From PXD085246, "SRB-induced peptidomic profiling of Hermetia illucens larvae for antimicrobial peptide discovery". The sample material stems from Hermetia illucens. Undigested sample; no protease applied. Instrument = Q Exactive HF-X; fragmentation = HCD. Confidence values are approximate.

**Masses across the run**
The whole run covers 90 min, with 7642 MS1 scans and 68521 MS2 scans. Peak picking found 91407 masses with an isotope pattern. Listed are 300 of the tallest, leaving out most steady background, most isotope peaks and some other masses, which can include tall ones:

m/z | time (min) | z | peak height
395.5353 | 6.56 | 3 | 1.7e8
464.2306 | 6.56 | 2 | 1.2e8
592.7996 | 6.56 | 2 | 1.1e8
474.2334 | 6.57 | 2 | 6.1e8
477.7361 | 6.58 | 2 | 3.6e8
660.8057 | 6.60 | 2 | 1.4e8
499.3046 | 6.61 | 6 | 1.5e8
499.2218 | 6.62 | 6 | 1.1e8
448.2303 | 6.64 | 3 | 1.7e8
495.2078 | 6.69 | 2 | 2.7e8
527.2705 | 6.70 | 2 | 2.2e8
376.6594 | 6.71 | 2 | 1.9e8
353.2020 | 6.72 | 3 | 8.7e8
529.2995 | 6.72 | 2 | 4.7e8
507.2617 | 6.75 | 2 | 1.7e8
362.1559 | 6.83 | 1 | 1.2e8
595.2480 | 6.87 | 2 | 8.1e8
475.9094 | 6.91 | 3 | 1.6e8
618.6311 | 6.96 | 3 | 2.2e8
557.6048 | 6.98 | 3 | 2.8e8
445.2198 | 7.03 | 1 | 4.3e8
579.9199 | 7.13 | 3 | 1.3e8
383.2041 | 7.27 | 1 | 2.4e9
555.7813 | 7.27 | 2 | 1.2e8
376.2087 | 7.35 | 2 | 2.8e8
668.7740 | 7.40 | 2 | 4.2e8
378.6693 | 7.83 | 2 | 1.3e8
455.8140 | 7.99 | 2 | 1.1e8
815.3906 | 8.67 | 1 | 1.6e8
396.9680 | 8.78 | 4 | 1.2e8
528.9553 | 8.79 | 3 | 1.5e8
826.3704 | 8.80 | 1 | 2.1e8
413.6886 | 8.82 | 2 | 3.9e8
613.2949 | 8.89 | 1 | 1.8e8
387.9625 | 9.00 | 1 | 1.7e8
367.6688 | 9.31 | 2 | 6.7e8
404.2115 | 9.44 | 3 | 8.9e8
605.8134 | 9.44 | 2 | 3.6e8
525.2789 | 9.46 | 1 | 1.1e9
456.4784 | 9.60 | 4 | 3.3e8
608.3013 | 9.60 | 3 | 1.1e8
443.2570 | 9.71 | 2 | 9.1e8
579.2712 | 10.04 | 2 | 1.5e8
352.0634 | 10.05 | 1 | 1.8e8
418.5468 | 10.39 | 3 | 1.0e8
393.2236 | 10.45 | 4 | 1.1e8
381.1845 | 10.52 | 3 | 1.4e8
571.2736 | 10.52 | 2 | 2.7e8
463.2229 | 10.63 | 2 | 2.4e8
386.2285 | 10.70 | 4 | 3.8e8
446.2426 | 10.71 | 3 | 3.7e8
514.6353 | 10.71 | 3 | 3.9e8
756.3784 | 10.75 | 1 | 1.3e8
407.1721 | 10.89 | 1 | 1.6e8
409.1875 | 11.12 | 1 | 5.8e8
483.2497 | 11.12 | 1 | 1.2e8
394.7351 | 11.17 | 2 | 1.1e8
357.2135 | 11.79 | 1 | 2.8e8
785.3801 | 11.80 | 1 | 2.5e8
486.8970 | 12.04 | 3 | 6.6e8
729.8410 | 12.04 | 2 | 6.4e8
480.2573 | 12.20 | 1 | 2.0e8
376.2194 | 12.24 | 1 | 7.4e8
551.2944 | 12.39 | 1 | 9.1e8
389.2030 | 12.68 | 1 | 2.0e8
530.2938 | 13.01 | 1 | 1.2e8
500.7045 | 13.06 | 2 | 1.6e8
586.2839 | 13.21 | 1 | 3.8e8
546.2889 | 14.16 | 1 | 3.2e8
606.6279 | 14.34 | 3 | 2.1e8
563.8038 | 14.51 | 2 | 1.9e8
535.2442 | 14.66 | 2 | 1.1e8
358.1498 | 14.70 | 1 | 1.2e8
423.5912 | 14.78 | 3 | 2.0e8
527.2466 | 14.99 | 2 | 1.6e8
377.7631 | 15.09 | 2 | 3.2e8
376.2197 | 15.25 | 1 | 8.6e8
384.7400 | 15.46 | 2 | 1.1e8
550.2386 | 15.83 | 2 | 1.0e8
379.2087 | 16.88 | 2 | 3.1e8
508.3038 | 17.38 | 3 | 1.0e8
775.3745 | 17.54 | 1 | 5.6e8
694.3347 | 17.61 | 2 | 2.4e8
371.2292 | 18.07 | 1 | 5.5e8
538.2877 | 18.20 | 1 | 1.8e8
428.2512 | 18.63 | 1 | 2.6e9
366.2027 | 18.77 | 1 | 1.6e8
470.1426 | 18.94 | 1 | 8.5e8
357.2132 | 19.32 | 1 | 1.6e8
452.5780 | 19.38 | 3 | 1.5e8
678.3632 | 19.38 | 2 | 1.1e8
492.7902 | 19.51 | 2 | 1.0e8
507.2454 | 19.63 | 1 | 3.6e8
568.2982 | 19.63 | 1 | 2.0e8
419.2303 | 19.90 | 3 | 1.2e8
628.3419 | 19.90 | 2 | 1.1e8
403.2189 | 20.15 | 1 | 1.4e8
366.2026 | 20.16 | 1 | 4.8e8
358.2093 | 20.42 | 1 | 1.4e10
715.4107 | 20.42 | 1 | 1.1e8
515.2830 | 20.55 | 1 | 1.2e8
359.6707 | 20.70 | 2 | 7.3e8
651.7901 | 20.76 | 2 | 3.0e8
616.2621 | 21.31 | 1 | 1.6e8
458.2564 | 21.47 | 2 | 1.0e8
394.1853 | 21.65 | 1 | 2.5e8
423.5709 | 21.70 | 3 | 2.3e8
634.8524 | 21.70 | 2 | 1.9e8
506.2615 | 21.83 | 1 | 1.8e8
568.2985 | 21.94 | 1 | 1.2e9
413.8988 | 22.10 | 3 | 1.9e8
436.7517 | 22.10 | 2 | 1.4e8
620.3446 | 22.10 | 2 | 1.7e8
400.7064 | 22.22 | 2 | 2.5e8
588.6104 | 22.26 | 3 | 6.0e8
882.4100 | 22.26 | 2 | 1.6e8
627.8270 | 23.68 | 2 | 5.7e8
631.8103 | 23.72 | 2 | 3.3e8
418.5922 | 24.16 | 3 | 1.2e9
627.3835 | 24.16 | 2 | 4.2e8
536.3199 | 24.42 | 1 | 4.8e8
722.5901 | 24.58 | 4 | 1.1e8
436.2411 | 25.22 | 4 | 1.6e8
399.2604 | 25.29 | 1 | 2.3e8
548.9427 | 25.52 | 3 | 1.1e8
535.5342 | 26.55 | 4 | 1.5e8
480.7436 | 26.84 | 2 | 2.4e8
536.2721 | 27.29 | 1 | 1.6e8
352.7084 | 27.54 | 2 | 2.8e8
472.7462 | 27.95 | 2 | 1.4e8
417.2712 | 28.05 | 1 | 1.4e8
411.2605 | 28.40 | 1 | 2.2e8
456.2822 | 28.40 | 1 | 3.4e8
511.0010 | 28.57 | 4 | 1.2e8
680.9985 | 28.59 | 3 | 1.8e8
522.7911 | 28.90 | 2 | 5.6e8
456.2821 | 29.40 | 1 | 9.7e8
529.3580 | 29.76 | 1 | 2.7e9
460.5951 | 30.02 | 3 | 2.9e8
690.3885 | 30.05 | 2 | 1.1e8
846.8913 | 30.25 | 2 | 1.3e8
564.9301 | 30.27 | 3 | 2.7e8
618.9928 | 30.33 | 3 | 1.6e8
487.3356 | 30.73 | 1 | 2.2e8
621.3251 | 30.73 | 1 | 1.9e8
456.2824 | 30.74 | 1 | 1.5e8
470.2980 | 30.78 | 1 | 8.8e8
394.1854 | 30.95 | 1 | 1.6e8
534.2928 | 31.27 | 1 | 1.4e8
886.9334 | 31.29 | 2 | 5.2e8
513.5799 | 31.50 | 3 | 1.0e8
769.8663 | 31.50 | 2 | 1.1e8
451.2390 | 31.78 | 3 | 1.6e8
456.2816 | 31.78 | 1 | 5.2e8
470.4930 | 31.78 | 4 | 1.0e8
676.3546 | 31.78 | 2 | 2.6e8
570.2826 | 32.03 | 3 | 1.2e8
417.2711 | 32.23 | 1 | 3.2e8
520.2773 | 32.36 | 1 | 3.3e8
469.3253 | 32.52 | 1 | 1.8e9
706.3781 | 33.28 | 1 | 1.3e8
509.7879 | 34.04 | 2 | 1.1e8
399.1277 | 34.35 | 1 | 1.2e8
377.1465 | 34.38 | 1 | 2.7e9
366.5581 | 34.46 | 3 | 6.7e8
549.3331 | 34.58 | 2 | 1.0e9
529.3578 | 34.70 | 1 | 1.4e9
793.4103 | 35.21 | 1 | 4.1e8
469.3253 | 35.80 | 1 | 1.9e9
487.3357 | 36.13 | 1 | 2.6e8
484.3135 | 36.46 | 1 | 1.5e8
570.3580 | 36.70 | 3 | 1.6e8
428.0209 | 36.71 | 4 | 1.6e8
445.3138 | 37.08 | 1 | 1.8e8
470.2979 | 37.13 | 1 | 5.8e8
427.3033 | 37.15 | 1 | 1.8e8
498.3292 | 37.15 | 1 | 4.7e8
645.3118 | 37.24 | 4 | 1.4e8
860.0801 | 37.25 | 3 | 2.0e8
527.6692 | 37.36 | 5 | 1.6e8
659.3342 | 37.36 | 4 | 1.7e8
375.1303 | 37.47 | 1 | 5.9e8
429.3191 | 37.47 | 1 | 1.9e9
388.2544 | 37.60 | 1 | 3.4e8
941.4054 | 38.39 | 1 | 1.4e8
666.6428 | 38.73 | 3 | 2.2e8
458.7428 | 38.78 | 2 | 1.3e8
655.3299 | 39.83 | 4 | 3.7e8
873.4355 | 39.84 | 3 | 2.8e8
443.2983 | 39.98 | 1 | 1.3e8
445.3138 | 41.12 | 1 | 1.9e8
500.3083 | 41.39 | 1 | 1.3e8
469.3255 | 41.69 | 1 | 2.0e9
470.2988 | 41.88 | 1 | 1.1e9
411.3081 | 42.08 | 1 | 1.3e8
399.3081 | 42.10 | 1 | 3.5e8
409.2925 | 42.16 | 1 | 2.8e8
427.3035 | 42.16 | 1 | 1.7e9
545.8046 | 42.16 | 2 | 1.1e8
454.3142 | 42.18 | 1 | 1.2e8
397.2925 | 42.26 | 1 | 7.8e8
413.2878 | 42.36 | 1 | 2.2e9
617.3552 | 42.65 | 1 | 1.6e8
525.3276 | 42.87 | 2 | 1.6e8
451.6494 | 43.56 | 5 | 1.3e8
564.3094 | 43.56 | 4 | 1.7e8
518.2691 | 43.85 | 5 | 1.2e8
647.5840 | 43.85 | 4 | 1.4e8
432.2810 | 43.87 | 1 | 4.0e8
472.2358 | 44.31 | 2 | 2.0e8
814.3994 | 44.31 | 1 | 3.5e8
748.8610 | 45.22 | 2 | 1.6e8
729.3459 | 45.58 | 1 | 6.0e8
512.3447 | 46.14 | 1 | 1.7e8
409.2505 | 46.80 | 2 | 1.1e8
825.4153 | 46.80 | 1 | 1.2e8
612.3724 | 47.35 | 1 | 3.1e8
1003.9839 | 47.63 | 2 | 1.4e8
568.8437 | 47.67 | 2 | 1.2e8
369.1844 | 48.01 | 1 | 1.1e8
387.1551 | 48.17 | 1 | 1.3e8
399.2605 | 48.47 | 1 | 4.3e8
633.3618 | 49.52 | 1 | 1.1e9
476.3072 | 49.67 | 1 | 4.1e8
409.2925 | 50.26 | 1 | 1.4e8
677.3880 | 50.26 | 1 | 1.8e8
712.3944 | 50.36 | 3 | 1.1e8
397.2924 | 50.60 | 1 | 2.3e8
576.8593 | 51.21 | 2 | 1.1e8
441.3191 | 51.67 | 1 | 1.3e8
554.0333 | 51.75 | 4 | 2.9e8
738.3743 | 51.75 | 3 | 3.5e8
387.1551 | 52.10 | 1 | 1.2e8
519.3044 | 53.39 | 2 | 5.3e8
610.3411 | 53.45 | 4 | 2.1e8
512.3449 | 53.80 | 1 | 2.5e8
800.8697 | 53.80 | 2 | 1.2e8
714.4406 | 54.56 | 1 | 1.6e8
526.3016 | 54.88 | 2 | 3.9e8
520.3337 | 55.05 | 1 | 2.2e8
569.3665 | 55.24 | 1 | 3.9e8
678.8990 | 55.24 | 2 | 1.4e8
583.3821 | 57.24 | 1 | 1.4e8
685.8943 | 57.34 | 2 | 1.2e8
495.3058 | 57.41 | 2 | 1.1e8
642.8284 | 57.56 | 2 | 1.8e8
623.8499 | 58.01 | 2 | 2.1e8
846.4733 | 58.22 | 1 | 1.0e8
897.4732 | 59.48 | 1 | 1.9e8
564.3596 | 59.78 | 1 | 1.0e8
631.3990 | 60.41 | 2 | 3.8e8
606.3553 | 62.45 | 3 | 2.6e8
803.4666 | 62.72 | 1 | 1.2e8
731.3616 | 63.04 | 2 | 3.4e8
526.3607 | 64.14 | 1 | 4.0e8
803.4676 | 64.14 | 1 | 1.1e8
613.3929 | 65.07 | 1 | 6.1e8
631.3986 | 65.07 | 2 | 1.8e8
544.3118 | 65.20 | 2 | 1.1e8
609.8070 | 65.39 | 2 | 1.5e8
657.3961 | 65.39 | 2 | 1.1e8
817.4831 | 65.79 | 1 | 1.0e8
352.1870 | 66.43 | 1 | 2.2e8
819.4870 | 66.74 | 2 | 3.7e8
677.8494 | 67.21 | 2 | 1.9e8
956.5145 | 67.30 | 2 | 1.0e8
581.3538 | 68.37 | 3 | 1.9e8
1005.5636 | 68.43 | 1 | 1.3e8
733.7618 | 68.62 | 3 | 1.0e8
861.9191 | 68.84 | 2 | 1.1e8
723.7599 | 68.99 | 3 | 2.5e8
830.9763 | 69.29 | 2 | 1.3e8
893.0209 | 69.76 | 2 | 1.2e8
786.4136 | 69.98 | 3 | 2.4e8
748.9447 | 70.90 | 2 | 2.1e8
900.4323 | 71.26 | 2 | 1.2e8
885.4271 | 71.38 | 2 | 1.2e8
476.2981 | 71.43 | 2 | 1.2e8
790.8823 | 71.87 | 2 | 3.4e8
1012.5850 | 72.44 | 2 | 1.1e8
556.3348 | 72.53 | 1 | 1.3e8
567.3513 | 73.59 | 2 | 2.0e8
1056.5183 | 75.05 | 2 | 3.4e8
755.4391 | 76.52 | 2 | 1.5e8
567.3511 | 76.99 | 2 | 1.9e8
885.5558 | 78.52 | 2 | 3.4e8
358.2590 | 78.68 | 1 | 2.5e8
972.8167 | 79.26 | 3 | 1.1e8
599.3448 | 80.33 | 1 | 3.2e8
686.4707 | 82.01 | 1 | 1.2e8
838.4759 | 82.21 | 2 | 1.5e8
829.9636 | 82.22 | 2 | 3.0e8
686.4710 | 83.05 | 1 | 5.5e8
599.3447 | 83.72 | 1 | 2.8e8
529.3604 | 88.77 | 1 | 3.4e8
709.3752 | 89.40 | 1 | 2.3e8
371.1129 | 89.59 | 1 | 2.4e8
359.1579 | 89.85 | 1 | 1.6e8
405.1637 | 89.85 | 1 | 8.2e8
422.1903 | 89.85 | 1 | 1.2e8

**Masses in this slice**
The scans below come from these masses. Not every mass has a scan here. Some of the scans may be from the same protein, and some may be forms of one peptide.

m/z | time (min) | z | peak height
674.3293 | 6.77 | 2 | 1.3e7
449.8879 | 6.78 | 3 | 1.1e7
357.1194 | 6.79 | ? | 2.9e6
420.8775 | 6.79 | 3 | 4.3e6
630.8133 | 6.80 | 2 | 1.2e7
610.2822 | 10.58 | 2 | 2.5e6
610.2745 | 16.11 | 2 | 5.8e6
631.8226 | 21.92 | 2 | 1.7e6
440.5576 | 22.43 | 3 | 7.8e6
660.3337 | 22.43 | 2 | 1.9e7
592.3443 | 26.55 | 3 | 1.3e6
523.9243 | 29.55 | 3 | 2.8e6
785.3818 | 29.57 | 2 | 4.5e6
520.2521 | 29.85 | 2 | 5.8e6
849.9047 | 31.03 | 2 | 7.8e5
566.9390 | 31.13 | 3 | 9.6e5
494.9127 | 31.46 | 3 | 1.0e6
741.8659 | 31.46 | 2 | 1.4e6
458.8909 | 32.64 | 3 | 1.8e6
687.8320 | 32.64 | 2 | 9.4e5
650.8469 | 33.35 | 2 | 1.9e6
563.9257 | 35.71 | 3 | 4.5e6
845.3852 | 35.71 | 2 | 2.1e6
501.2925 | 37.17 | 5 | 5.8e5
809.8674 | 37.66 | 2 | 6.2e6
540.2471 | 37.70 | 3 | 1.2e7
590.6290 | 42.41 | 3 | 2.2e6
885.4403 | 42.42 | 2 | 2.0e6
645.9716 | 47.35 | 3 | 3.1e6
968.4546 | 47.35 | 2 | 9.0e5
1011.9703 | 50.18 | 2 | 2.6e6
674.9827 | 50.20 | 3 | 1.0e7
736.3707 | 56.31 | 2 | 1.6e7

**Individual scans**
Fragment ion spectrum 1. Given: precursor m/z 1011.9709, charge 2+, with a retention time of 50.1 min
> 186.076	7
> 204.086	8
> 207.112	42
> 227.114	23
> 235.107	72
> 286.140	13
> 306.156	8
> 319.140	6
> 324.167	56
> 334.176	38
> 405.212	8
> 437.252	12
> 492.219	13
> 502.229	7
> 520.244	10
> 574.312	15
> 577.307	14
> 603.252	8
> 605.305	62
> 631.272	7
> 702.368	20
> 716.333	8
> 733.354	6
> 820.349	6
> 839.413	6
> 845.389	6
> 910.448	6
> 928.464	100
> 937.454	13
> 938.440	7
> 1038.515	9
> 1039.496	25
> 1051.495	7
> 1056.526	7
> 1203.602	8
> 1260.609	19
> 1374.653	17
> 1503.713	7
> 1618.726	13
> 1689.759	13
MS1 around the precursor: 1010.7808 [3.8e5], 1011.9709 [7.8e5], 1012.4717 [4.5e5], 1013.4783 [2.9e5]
Best hit: SFVADENGFQPEGAHLPHA (99%)
Assigned peaks:
227.114	y2
324.167	y3
437.252	y4
574.312	y5
702.368	y7
928.464	y9
1056.526	y10
1203.602	y11
1260.609	y12
1374.653	y13
1503.713	y14
1618.726	y15
1689.759	y16
845.389	y16(2+)
235.107	b2
334.176	b3
405.212	b4
520.244	b5
820.349	b8
306.156	y3-H2O
910.448	y9-H2O
1038.515	y10-H2O
1039.496	y10-NH3
502.229	b5-H2O
631.272	b6-H2O
207.112	a2
286.140	internal VAD
319.140	internal NGF
492.219	internal PEGAH
605.305	internal PEGAHL

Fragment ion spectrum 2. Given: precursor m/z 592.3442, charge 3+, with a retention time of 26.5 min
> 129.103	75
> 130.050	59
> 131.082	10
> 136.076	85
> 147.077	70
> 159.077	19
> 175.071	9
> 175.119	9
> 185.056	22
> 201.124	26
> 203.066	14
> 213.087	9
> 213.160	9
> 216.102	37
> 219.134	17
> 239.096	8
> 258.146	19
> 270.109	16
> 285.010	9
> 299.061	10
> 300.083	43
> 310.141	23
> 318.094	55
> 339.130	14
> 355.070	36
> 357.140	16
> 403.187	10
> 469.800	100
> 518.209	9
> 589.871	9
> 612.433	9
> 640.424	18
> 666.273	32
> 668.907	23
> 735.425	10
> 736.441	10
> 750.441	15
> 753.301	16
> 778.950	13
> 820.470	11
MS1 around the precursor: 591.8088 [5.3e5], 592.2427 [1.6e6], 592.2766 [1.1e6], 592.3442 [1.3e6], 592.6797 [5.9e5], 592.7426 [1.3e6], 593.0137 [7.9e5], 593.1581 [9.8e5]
Best hit: RKKNLPKVDVTGYGTV (90%)
Assigned peaks:
219.134	y2
640.424	b5
589.871	b10(2+)
668.907	b12(2+)
750.441	b13(2+)
778.950	b14(2+)
201.124	y2-H2O
258.146	y3-H2O
820.470	b15-H2O(2+)
612.433	a5
136.076	immonium Y

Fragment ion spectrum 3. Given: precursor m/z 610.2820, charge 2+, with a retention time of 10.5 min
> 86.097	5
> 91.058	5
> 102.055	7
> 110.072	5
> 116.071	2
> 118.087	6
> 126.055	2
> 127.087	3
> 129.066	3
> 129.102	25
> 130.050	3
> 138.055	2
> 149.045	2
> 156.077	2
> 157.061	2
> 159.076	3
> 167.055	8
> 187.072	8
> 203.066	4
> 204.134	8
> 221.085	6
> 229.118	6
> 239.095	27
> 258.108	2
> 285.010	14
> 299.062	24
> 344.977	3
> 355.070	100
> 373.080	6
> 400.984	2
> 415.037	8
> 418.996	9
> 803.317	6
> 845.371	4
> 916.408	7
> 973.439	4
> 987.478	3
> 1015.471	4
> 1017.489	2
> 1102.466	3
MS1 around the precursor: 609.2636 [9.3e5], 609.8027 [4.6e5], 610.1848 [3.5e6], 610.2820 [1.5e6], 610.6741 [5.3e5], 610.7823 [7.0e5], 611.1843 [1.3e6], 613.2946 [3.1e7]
Best hit: SDGTARQEAGEV (90%)
Assigned peaks:
118.087	y1
1017.489	y10
203.066	b2
845.371	b8
916.408	b9
973.439	b10
1102.466	b11
229.118	y2-H2O
102.055	immonium E

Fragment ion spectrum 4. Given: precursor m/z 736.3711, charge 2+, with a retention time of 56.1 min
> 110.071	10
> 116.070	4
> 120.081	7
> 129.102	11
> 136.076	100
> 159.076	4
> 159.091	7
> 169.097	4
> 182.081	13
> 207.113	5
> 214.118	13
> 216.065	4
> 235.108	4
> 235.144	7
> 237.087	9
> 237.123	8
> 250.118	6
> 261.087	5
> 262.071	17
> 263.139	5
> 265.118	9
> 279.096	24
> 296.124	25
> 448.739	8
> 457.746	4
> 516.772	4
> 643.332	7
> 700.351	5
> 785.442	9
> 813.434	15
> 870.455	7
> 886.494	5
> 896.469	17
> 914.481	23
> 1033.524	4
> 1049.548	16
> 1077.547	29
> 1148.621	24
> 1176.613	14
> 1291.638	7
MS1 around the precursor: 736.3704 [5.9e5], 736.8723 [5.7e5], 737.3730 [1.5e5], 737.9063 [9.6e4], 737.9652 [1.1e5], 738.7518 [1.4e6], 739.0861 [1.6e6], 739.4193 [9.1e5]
Best hit: AAAPHQQPIYVNY (90%)
Assigned peaks:
182.081	y1
296.124	y2
214.118	b3
914.481	b9
457.746	b9(2+)
1077.547	b10
1176.613	b11
279.096	y2-NH3
896.469	b9-H2O
448.739	b9-H2O(2+)
886.494	a9
1049.548	a10
1148.621	a11
169.097	internal AP
235.144	internal YV-CO
263.139	internal YV
110.071	immonium H
136.076	immonium Y

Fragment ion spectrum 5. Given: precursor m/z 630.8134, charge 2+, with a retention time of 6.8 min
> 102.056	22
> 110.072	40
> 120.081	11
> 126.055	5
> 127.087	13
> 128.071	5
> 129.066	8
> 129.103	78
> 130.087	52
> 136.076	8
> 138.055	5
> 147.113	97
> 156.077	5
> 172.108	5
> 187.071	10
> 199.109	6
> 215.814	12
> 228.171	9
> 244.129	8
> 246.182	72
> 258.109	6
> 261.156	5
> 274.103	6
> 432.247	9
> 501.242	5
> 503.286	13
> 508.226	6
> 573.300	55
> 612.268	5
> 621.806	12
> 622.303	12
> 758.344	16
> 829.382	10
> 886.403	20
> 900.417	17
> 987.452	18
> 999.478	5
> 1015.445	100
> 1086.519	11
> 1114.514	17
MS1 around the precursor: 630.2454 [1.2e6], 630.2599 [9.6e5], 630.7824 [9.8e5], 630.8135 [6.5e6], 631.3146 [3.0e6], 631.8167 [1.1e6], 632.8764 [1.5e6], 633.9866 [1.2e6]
Best hit: DGTARQEAGEVK (99%)
Assigned peaks:
147.113	y1
246.182	y2
432.247	y4
503.286	y5
573.300	y11(2+)
274.103	b3
501.242	b5
758.344	b7
829.382	b8
886.403	b9
1015.445	b10
508.226	b10(2+)
1114.514	b11
129.103	y1-H2O
130.087	y1-NH3
228.171	y2-H2O
612.268	b6-NH3
987.452	a10
1086.519	a11
621.806	precursor-H2O(2+)
622.303	precursor-NH3(2+)
129.066	internal AG
187.071	internal GE
258.109	internal QE
102.056	immonium E

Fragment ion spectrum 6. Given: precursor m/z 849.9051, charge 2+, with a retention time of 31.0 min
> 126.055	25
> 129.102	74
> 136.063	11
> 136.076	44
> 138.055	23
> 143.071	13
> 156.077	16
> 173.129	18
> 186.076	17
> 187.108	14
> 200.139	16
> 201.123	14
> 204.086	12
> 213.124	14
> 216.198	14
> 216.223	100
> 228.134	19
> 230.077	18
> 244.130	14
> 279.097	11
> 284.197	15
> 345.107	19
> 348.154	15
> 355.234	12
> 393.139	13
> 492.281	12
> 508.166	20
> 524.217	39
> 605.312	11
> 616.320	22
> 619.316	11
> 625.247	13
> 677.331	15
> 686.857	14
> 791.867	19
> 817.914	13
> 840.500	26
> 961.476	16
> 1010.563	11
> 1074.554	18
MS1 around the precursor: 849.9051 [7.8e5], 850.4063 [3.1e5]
Best hit: KDQM[Oxidation]KSINIYDNDV (90%)
Assigned peaks:
625.247	y5
244.130	b2
961.476	b8
1074.554	b9
619.316	b10(2+)
1010.563	b9-CH4SO
136.076	immonium Y

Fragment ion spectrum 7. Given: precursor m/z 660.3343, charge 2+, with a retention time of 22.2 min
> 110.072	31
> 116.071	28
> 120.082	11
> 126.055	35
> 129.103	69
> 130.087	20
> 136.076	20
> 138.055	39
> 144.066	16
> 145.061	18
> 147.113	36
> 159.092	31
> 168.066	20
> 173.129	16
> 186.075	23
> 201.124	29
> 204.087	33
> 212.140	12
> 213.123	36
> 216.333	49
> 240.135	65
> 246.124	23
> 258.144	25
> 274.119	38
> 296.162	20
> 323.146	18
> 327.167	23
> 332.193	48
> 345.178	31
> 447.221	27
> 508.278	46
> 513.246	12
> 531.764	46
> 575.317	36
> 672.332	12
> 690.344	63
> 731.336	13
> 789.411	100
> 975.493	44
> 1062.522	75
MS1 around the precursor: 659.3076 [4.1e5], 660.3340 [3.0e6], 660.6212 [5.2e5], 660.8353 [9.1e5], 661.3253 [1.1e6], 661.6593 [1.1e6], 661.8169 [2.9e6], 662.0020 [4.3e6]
Best hit: GSISWVDKDGQK (99%)
Assigned peaks:
147.113	y1
332.193	y3
447.221	y4
575.317	y5
690.344	y6
789.411	y7
975.493	y8
1062.522	y9
531.764	y9(2+)
145.061	b2
258.144	b3
345.178	b4
129.103	y1-H2O
130.087	y1-NH3
672.332	y6-H2O
240.135	b3-H2O
327.167	b4-H2O
513.246	b5-H2O
173.129	internal SI-CO
201.124	internal SI
246.124	internal SW-CO
274.119	internal SW
159.092	immonium W

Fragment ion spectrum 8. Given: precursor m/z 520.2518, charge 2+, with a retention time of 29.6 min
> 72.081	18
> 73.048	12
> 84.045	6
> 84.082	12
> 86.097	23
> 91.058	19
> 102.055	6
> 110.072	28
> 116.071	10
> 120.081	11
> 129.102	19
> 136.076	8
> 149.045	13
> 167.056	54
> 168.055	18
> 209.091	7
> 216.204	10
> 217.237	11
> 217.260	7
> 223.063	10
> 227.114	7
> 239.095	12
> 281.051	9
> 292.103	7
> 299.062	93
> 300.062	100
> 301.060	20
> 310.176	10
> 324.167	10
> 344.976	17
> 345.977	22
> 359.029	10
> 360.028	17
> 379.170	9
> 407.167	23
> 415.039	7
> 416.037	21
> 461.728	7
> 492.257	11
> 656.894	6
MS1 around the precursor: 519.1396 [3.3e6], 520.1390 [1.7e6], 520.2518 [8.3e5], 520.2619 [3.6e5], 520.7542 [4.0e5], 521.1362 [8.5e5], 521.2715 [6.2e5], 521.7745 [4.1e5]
Best hit: [Gln->pyro-Glu]-QPEGAHLPHA (90%)
Assigned peaks:
227.114	y2
324.167	y3
209.091	b2
84.045	a1
86.097	immonium L/I
102.055	immonium E
110.072	immonium H

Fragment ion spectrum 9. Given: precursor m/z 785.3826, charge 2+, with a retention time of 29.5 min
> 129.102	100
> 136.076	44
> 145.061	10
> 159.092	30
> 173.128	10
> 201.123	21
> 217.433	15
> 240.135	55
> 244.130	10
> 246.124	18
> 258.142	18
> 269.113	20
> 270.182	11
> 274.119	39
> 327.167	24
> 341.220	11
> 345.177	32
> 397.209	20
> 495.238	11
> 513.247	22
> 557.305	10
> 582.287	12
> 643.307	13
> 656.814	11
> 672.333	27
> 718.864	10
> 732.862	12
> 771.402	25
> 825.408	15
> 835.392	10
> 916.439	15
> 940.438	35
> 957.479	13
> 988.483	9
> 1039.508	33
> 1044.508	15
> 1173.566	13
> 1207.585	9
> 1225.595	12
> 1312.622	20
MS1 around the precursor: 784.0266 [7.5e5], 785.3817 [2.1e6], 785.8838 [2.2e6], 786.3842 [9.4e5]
Compared with scan 7, the neutral mass is about 250.10 Da heavier. The peaks in common include scan 7's b2, b3 and b4. Moved by the same mass: scan 7's y1 to 397.209 (y3 here), y3 to 582.287 (y5 here), y5 to 825.408 (y7 here), y6 to 940.438 (y8 here), y7 to 1039.508 (y9 here).
Best hit: GSISWVDKDGQKYS (99%)
Assigned peaks:
269.113	y2
397.209	y3
582.287	y5
825.408	y7
940.438	y8
1039.508	y9
1225.595	y10
1312.622	y11
656.814	y11(2+)
145.061	b2
258.142	b3
345.177	b4
988.483	b9
1173.566	b11
732.862	b13(2+)
1207.585	y10-H2O
240.135	b3-H2O
327.167	b4-H2O
513.247	b5-H2O
173.128	internal SI-CO
201.123	internal SI
244.130	internal DK
246.124	internal SW-CO
274.119	internal SW
136.076	immonium Y
159.092	immonium W

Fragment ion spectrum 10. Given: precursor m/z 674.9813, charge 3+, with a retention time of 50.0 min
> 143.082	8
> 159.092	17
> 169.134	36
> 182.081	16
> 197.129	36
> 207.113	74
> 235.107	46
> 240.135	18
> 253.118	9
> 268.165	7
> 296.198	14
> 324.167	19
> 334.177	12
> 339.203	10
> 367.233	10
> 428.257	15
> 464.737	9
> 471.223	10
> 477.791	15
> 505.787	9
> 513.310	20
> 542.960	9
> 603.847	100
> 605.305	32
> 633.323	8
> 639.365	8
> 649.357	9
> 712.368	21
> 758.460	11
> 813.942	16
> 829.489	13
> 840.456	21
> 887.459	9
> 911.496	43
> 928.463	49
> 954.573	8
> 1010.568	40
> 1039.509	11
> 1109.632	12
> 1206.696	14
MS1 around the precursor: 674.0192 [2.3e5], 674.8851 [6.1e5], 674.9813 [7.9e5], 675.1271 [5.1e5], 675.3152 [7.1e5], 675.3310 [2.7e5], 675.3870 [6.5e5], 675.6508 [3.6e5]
The same neutral mass as scan 1, in a different charge state and at about the same time. Recurring here: that scan's b2, b3, y3 and y9.
Best hit: SFVADENGFQPEGAHLPHA (60%); alternatively something unlisted (40%)
Assigned peaks:
324.167	y3
928.463	y9
464.737	y9(2+)
235.107	b2
334.177	b3
1039.509	y10-NH3
207.113	a2
605.305	internal PEGAHL

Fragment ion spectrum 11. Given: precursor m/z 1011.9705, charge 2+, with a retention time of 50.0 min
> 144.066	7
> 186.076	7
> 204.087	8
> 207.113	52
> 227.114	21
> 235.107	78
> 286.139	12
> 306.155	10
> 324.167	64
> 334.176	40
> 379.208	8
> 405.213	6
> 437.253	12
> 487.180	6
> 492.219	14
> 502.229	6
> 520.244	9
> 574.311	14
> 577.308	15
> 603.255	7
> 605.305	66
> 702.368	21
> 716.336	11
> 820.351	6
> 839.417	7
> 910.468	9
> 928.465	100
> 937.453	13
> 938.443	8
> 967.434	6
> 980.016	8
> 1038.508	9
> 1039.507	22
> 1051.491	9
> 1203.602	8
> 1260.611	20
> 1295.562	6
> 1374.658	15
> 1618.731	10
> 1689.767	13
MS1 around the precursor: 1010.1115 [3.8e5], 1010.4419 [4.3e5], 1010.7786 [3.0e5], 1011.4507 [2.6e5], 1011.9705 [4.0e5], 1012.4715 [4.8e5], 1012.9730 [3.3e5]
Same precursor as scan 1 and at about the same time. Shared peaks include scan 1's y5, y7, y9, y11, y12, y13, y15 and y16.
Best hit: SFVADENGFQPEGAHLPHA (99%)
Assigned peaks:
227.114	y2
324.167	y3
437.253	y4
574.311	y5
702.368	y7
928.465	y9
1203.602	y11
1260.611	y12
1374.658	y13
1618.731	y15
1689.767	y16
235.107	b2
334.176	b3
405.213	b4
520.244	b5
820.351	b8
967.434	b9
306.155	y3-H2O
910.468	y9-H2O
1038.508	y10-H2O
1039.507	y10-NH3
502.229	b5-H2O
207.113	a2
286.139	internal VAD
379.208	internal GAHL
492.219	internal PEGAH
605.305	internal PEGAHL

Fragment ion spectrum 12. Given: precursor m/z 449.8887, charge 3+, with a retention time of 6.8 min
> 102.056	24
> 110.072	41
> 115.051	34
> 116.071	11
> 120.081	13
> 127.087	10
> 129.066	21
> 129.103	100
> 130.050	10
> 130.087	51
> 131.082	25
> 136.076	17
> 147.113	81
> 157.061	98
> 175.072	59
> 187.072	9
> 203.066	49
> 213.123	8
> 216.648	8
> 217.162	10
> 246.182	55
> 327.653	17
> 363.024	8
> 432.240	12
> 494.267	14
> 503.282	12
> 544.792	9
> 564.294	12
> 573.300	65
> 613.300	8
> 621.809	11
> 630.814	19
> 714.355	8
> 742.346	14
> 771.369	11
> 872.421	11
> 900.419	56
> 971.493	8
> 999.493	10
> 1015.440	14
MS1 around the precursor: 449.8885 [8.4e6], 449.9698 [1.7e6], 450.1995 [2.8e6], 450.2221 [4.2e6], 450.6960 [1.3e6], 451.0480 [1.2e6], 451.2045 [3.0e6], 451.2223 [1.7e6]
Against scan 5, the neutral mass is about 87.03 Da heavier. Shared peaks include scan 5's y1, y2, y5 and y11(2+).
Best hit: SDGTARQEAGEVK (99%)
Assigned peaks:
147.113	y1
246.182	y2
503.282	y5
494.267	y9(2+)
544.792	y10(2+)
573.300	y11(2+)
630.814	y12(2+)
203.066	b2
129.103	y1-H2O
130.087	y1-NH3
564.294	y11-H2O(2+)
621.809	y12-H2O(2+)
175.072	a2
129.066	internal AG
187.072	internal GE
102.056	immonium E

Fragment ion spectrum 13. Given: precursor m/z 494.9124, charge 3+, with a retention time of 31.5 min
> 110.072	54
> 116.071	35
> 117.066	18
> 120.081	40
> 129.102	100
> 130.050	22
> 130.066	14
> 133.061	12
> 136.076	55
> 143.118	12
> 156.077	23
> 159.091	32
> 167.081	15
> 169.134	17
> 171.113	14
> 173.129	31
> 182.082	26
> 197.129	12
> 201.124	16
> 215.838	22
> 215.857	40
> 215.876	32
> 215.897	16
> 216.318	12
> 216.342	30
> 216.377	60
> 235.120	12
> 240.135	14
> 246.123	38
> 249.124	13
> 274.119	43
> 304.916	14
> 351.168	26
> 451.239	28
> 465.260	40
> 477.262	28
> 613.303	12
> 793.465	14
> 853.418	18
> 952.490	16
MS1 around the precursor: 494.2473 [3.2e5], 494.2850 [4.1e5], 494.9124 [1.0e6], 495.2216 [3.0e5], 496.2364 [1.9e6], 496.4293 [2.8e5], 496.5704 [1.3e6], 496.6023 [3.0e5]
Relative to scan 9, this peptide measures about 87.04 Da lighter. Moved by the same mass, divided by the ion's charge: that scan's y2 to 182.082 (y1 here), y8 to 853.418 (y7 here), y9 to 952.490 (y8 here), y11(2+) to 613.303 (y10(2+) here).
Best hit: GSISWVDKDGQKY (90%)
Assigned peaks:
182.082	y1
853.418	y7
952.490	y8
613.303	y10(2+)
240.135	b3-H2O
117.066	a2
136.076	immonium Y
159.091	immonium W

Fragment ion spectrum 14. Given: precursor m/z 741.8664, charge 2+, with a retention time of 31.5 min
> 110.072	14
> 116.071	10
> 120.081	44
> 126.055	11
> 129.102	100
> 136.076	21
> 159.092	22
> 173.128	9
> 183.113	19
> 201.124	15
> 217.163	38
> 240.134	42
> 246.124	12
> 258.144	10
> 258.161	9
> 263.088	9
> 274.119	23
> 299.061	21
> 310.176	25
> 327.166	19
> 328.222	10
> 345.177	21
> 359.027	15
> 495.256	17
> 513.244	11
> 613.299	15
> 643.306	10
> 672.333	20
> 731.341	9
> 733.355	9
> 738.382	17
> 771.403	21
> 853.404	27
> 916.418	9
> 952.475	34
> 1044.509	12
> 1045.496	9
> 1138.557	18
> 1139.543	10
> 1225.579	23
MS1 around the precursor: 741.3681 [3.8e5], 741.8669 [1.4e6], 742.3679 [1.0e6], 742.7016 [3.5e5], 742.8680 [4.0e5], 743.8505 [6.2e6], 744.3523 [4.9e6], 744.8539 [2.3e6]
The same neutral mass as scan 13, at another charge and at about the same time. The peaks in common include scan 13's y7, y8 and y10(2+).
Best hit: GSISWVDKDGQKY (99%)
Assigned peaks:
310.176	y2
495.256	y4
738.382	y6
853.404	y7
952.475	y8
1138.557	y9
1225.579	y10
613.299	y10(2+)
258.144	b3
345.177	b4
1045.496	b10
240.134	b3-H2O
327.166	b4-H2O
513.244	b5-H2O
733.355	precursor-NH3(2+)
173.128	internal SI-CO
183.113	internal SI-H2O
201.124	internal SI
246.124	internal SW-CO
274.119	internal SW
136.076	immonium Y
159.092	immonium W

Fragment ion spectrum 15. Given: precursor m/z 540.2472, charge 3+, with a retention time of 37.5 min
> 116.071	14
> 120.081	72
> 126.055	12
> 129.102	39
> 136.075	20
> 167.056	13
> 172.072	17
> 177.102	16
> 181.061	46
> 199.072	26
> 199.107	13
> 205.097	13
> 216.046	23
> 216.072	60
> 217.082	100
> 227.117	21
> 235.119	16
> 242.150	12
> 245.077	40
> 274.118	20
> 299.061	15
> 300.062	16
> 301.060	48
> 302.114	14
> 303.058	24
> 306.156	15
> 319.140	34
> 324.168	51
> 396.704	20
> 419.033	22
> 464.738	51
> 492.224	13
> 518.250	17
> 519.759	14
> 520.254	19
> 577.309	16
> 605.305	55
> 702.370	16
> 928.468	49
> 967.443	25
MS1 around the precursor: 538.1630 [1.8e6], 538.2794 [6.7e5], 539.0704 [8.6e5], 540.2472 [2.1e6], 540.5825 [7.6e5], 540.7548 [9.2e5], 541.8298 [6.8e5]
Relative to scan 11, the neutral mass is about 404.21 Da lighter. The peaks in common include scan 11's y2, y3, y7 and y9.
Best hit: DENGFQPEGAHLPHA (90%)
Assigned peaks:
227.117	y2
324.168	y3
702.370	y7
928.468	y9
464.738	y9(2+)
245.077	b2
306.156	y3-H2O
519.759	y10-H2O(2+)
520.254	y10-NH3(2+)
217.082	a2
319.140	internal NGF
492.224	internal PEGAH
605.305	internal PEGAHL
120.081	immonium F

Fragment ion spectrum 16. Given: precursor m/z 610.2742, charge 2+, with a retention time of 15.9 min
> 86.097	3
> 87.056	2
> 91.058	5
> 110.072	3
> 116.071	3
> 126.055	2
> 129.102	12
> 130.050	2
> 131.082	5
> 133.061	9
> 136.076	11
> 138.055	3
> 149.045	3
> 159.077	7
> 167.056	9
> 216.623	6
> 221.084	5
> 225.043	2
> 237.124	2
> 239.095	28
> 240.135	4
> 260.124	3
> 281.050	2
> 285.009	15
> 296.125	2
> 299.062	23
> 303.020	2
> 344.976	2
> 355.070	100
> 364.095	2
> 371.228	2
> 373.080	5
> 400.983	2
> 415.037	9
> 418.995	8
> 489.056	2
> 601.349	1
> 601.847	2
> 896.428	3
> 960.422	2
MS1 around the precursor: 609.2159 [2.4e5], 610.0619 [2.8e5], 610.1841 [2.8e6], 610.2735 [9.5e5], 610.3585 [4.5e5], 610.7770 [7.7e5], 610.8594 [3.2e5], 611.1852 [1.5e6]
Best hit: SATPRYM[Oxidation]TYN (90%)
Assigned peaks:
133.061	y1
296.125	y2
960.422	y7
159.077	b2
260.124	b3
896.428	y7-CH4SO
131.082	a2
87.056	immonium N
136.076	immonium Y

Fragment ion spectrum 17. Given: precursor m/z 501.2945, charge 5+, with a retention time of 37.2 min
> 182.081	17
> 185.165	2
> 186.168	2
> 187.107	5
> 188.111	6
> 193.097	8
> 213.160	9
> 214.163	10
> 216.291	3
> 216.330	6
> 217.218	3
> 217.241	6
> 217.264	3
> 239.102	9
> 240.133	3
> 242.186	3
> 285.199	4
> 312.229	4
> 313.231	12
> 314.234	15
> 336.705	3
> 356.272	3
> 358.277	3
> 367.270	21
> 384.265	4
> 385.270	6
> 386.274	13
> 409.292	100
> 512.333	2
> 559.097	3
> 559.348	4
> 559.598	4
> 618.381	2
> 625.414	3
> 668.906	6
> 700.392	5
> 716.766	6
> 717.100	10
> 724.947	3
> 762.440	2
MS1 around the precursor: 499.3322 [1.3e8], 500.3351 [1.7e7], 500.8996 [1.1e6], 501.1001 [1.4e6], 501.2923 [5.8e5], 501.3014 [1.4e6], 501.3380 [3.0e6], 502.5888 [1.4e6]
Best hit: RKKNLPKVDVTGYGTVQGVIKTT (60%); alternatively something unlisted (40%)
Assigned peaks:
618.381	y6
285.199	b2
668.906	b12(2+)

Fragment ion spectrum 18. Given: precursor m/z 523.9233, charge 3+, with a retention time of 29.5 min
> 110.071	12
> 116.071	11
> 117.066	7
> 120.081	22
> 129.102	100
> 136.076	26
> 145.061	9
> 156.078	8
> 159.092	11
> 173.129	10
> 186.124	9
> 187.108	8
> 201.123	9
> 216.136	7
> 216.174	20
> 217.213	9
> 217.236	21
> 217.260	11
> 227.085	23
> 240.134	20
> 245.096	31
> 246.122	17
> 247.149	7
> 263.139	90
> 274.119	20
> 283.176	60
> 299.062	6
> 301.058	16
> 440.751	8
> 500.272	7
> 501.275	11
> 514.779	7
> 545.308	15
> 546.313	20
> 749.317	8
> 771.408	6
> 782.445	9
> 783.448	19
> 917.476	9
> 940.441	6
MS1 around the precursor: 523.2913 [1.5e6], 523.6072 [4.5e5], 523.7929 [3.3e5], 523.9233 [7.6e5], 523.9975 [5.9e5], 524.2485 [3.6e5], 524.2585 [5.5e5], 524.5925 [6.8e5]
Best hit: GSISWVDKDGQKYS (60%); alternatively something unlisted (40%)
Assigned peaks:
263.139	y4(2+)
940.441	y8
145.061	b2
240.134	b3-H2O
117.066	a2
136.076	immonium Y
159.092	immonium W

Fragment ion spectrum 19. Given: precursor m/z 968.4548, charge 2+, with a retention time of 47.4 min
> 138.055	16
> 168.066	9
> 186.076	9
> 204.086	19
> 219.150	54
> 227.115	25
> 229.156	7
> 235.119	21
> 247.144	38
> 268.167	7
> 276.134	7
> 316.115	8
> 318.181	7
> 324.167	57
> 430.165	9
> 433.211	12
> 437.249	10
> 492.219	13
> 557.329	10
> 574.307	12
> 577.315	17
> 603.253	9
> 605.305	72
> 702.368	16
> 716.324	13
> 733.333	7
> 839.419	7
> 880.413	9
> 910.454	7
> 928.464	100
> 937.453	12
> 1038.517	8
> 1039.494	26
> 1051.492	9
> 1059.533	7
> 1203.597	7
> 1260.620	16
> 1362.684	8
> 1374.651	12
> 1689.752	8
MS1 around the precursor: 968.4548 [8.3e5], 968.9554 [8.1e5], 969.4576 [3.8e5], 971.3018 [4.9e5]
Against scan 11, this peptide measures about 87.03 Da lighter. Shared peaks include scan 11's y4, y5, y7, y9, y11, y12, y13 and y16. Shifted by that mass: scan 11's b3 to 247.144 (b2 here), b4 to 318.181 (b3 here), b5 to 433.211 (b4 here).
Best hit: FVADENGFQPEGAHLPHA (99%)
Assigned peaks:
227.115	y2
324.167	y3
437.249	y4
574.307	y5
702.368	y7
928.464	y9
1203.597	y11
1260.620	y12
1374.651	y13
1689.752	y16
247.144	b2
318.181	b3
433.211	b4
910.454	y9-H2O
1038.517	y10-H2O
1039.494	y10-NH3
219.150	a2
235.119	internal PH
276.134	internal FQ
316.115	internal ADE
492.219	internal PEGAH
605.305	internal PEGAHL

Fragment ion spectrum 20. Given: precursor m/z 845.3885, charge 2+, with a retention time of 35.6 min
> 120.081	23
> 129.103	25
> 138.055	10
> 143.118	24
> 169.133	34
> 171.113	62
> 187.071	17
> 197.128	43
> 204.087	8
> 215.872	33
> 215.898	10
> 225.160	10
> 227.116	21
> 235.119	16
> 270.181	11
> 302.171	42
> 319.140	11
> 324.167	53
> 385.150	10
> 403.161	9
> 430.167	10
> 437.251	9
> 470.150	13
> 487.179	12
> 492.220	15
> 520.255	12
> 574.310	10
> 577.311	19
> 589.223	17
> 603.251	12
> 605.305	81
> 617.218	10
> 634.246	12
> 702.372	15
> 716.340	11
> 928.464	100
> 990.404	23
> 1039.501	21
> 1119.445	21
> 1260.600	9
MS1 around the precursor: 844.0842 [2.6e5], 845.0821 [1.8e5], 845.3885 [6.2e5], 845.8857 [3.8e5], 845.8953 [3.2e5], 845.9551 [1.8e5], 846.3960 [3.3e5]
Relative to scan 15, the neutral mass is about 71.04 Da heavier. Shared peaks include scan 15's y2, y3, y7 and y9.
Best hit: ADENGFQPEGAHLPHA (99%)
Assigned peaks:
227.116	y2
324.167	y3
437.251	y4
574.310	y5
702.372	y7
928.464	y9
1260.600	y12
187.071	b2
487.179	b5
634.246	b6
1039.501	y10-NH3
520.255	y10-NH3(2+)
470.150	b5-NH3
617.218	b6-NH3
319.140	internal NGF
492.220	internal PEGAH
605.305	internal PEGAHL
120.081	immonium F

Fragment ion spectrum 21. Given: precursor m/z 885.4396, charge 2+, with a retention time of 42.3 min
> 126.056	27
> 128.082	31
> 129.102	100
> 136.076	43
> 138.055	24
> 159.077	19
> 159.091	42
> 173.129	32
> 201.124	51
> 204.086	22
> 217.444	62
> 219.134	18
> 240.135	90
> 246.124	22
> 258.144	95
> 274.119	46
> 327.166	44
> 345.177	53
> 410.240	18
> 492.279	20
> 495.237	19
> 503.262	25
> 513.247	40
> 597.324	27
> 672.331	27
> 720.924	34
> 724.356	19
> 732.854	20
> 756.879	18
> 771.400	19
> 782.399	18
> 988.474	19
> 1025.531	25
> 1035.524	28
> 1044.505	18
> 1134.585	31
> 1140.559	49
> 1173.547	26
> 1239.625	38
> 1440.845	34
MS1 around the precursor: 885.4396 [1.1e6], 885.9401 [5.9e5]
Relative to scan 9, the neutral mass is about 200.11 Da heavier. Recurring here: that scan's b3, b4, b9, b11 and b13(2+). Shifted by that mass: scan 9's y3 to 597.324 (y5 here), y5 to 782.399 (y7 here), y7 to 1025.531 (y9 here), y8 to 1140.559 (y10 here), y9 to 1239.625 (y11 here).
Best hit: GSISWVDKDGQKYSLS (99%)
Assigned peaks:
219.134	y2
597.324	y5
782.399	y7
1025.531	y9
1140.559	y10
1239.625	y11
756.879	y13(2+)
258.144	b3
345.177	b4
988.474	b9
1173.547	b11
732.854	b13(2+)
201.124	y2-H2O
240.135	b3-H2O
327.166	b4-H2O
513.247	b5-H2O
724.356	b13-NH3(2+)
246.124	internal SW-CO
274.119	internal SW
492.279	internal KYSL
136.076	immonium Y
159.091	immonium W

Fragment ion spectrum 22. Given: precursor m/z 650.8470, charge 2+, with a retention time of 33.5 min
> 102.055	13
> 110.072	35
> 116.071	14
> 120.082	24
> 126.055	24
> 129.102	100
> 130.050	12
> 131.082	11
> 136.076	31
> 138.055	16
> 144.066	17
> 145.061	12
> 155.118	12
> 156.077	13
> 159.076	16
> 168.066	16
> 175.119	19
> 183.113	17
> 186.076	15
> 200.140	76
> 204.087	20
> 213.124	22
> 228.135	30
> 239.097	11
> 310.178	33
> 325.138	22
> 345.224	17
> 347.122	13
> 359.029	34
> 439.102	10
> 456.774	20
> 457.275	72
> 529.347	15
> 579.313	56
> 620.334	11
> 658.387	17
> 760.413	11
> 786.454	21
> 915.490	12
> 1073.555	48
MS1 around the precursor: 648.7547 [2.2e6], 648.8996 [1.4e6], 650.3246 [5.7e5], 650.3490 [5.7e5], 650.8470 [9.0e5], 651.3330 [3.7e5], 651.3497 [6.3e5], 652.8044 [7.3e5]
Best hit: NLGTEQEAIAVR (99%)
Assigned peaks:
175.119	y1
345.224	y3
529.347	y5
658.387	y6
786.454	y7
915.490	y8
1073.555	y10
228.135	b2
200.140	a2
102.055	immonium E

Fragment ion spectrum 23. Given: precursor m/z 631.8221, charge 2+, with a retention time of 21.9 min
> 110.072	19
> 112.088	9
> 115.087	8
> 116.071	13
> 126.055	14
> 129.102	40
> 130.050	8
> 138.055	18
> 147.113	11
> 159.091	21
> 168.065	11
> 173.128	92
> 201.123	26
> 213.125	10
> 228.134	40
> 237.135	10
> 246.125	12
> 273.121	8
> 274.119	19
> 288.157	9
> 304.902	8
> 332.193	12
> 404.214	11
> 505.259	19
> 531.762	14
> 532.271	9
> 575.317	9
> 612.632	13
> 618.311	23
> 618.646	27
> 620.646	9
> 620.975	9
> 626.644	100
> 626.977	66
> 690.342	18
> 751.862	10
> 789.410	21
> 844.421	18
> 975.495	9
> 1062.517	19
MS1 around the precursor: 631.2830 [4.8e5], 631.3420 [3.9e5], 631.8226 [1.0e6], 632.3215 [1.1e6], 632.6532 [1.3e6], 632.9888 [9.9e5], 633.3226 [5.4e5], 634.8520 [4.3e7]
Relative to scan 7, the neutral mass is about 57.02 Da lighter. Recurring here: that scan's y1, y3, y5, y6, y7, y8, y9 and y9(2+). Moved by the same mass: that scan's b3 to 201.123 (b2 here), b4 to 288.157 (b3 here).
Best hit: SISWVDKDGQK (99%)
Assigned peaks:
147.113	y1
332.193	y3
575.317	y5
690.342	y6
789.410	y7
975.495	y8
1062.517	y9
531.762	y9(2+)
201.123	b2
288.157	b3
129.102	y1-H2O
173.128	a2
159.091	immonium W

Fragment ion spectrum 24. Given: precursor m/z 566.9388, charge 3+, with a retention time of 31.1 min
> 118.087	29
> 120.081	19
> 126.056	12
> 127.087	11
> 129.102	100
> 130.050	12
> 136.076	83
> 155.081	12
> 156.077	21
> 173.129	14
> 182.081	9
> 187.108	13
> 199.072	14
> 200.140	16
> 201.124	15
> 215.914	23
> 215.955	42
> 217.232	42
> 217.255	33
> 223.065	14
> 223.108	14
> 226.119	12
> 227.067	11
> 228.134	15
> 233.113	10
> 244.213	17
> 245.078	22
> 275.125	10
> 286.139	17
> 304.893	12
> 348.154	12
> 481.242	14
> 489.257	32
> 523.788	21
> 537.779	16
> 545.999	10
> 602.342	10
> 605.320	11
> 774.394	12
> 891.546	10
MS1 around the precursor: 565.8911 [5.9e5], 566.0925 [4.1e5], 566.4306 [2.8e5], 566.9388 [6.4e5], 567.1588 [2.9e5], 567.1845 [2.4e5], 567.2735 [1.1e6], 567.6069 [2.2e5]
Best hit: KDQM[Oxidation]KSINIYDNDV (90%)
Assigned peaks:
118.087	y1
233.113	y2
481.242	b8(2+)
537.779	b9(2+)
226.119	b2-H2O
136.076	immonium Y

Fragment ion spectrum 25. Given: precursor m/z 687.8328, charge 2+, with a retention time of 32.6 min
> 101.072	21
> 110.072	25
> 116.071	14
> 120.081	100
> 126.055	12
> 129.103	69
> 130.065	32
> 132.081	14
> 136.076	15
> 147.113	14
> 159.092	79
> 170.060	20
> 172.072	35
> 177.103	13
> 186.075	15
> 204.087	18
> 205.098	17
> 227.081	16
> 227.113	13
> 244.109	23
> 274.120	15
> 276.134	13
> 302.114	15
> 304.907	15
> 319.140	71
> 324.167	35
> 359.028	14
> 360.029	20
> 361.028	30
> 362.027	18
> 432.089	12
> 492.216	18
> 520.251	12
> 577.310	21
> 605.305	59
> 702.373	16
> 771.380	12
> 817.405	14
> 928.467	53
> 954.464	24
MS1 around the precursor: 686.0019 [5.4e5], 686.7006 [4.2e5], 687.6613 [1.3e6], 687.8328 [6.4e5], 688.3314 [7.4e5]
Compared with scan 15, the neutral mass is about 244.07 Da lighter. Shared peaks include that scan's y2, y3, y7 and y9.
Best hit: NGFQPEGAHLPHA (90%)
Assigned peaks:
227.113	y2
324.167	y3
702.373	y7
928.467	y9
172.072	b2
319.140	b3
520.251	y10-NH3(2+)
302.114	b3-NH3
605.305	internal PEGAHL
101.072	immonium Q
110.072	immonium H
120.081	immonium F

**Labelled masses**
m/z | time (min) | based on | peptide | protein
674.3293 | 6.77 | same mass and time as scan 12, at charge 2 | SDGTARQEAGEVK | Uncharacterized protein (A0A7R8ULS8)
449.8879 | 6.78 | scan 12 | SDGTARQEAGEVK | Uncharacterized protein (A0A7R8ULS8)
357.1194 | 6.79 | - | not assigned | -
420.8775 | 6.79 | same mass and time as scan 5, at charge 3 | DGTARQEAGEVK | Uncharacterized protein (A0A7R8ULS8)
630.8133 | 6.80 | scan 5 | DGTARQEAGEVK | Uncharacterized protein (A0A7R8ULS8)
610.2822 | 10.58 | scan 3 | SDGTARQEAGEV | Uncharacterized protein (A0A7R8ULS8)
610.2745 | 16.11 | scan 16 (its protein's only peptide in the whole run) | SATPRYM[Oxidation]TYN | 26S proteasome regulatory subunit 7 (A0A7R8YXH7) (rests on one peptide)
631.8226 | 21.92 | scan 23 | SISWVDKDGQK | Uncharacterized protein (A0A7R8ULS8)
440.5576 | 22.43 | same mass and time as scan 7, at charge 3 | GSISWVDKDGQK | Uncharacterized protein (A0A7R8ULS8)
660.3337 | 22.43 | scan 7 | GSISWVDKDGQK | Uncharacterized protein (A0A7R8ULS8)
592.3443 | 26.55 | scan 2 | RKKNLPKVDVTGYGTV | Carboxylesterase type B domain-containing protein (A0A7R8YRD7)
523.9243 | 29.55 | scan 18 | GSISWVDKDGQKYS (uncertain) | Uncharacterized protein (A0A7R8ULS8), if the peptide is right
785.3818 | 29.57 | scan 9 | GSISWVDKDGQKYS | Uncharacterized protein (A0A7R8ULS8)
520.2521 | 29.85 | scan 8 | [Gln->pyro-Glu]-QPEGAHLPHA | Uncharacterized protein (A0A7R8ULS8)
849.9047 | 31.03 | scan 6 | KDQM[Oxidation]KSINIYDNDV | Carboxylesterase type B domain-containing protein (A0A7R8YRD7)
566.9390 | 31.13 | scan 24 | KDQM[Oxidation]KSINIYDNDV | Carboxylesterase type B domain-containing protein (A0A7R8YRD7)
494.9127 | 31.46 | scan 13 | GSISWVDKDGQKY | Uncharacterized protein (A0A7R8ULS8)
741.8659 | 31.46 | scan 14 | GSISWVDKDGQKY | Uncharacterized protein (A0A7R8ULS8)
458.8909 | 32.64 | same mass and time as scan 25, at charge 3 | NGFQPEGAHLPHA | Uncharacterized protein (A0A7R8ULS8)
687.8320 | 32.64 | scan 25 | NGFQPEGAHLPHA | Uncharacterized protein (A0A7R8ULS8)
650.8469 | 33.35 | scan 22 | NLGTEQEAIAVR | Uncharacterized protein (A0A7R8ULS8)
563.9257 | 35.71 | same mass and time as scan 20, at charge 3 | ADENGFQPEGAHLPHA | Uncharacterized protein (A0A7R8ULS8)
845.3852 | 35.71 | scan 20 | ADENGFQPEGAHLPHA | Uncharacterized protein (A0A7R8ULS8)
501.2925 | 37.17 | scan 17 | RKKNLPKVDVTGYGTVQGVIKTT (uncertain) | Carboxylesterase type B domain-containing protein (A0A7R8YRD7), if the peptide is right
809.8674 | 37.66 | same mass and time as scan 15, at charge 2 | DENGFQPEGAHLPHA | Uncharacterized protein (A0A7R8ULS8)
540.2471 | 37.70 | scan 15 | DENGFQPEGAHLPHA | Uncharacterized protein (A0A7R8ULS8)
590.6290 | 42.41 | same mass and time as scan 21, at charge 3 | GSISWVDKDGQKYSLS | Uncharacterized protein (A0A7R8ULS8)
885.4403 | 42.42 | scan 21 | GSISWVDKDGQKYSLS | Uncharacterized protein (A0A7R8ULS8)
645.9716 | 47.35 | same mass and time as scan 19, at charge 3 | FVADENGFQPEGAHLPHA | Uncharacterized protein (A0A7R8ULS8)
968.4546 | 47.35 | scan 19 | FVADENGFQPEGAHLPHA | Uncharacterized protein (A0A7R8ULS8)
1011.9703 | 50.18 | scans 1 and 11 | SFVADENGFQPEGAHLPHA | Uncharacterized protein (A0A7R8ULS8)
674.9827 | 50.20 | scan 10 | SFVADENGFQPEGAHLPHA (uncertain) | Uncharacterized protein (A0A7R8ULS8), if the peptide is right
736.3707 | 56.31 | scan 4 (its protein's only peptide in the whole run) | AAAPHQQPIYVNY | SAM domain-containing protein (A0A7R8YSD1) (rests on one peptide)

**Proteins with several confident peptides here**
- Scans 1, 3, 5, 7, 8, 9, 11, 12, 13, 14, 15, 19, 20, 21, 22, 23 and 25: 15 peptides of Uncharacterized protein (HERILL_LOCUS6156, A0A7R8ULS8). These scans cover residues 47-105 of its 105 residues. Scans 10 and 18 may belong here too.
- Scans 2, 6 and 24: 2 peptides of Carboxylesterase type B domain-containing protein (HERILL_LOCUS4512, A0A7R8YRD7). These scans cover residues 23-38 and 558-571 of its 571 residues. Scan 17 may belong here too.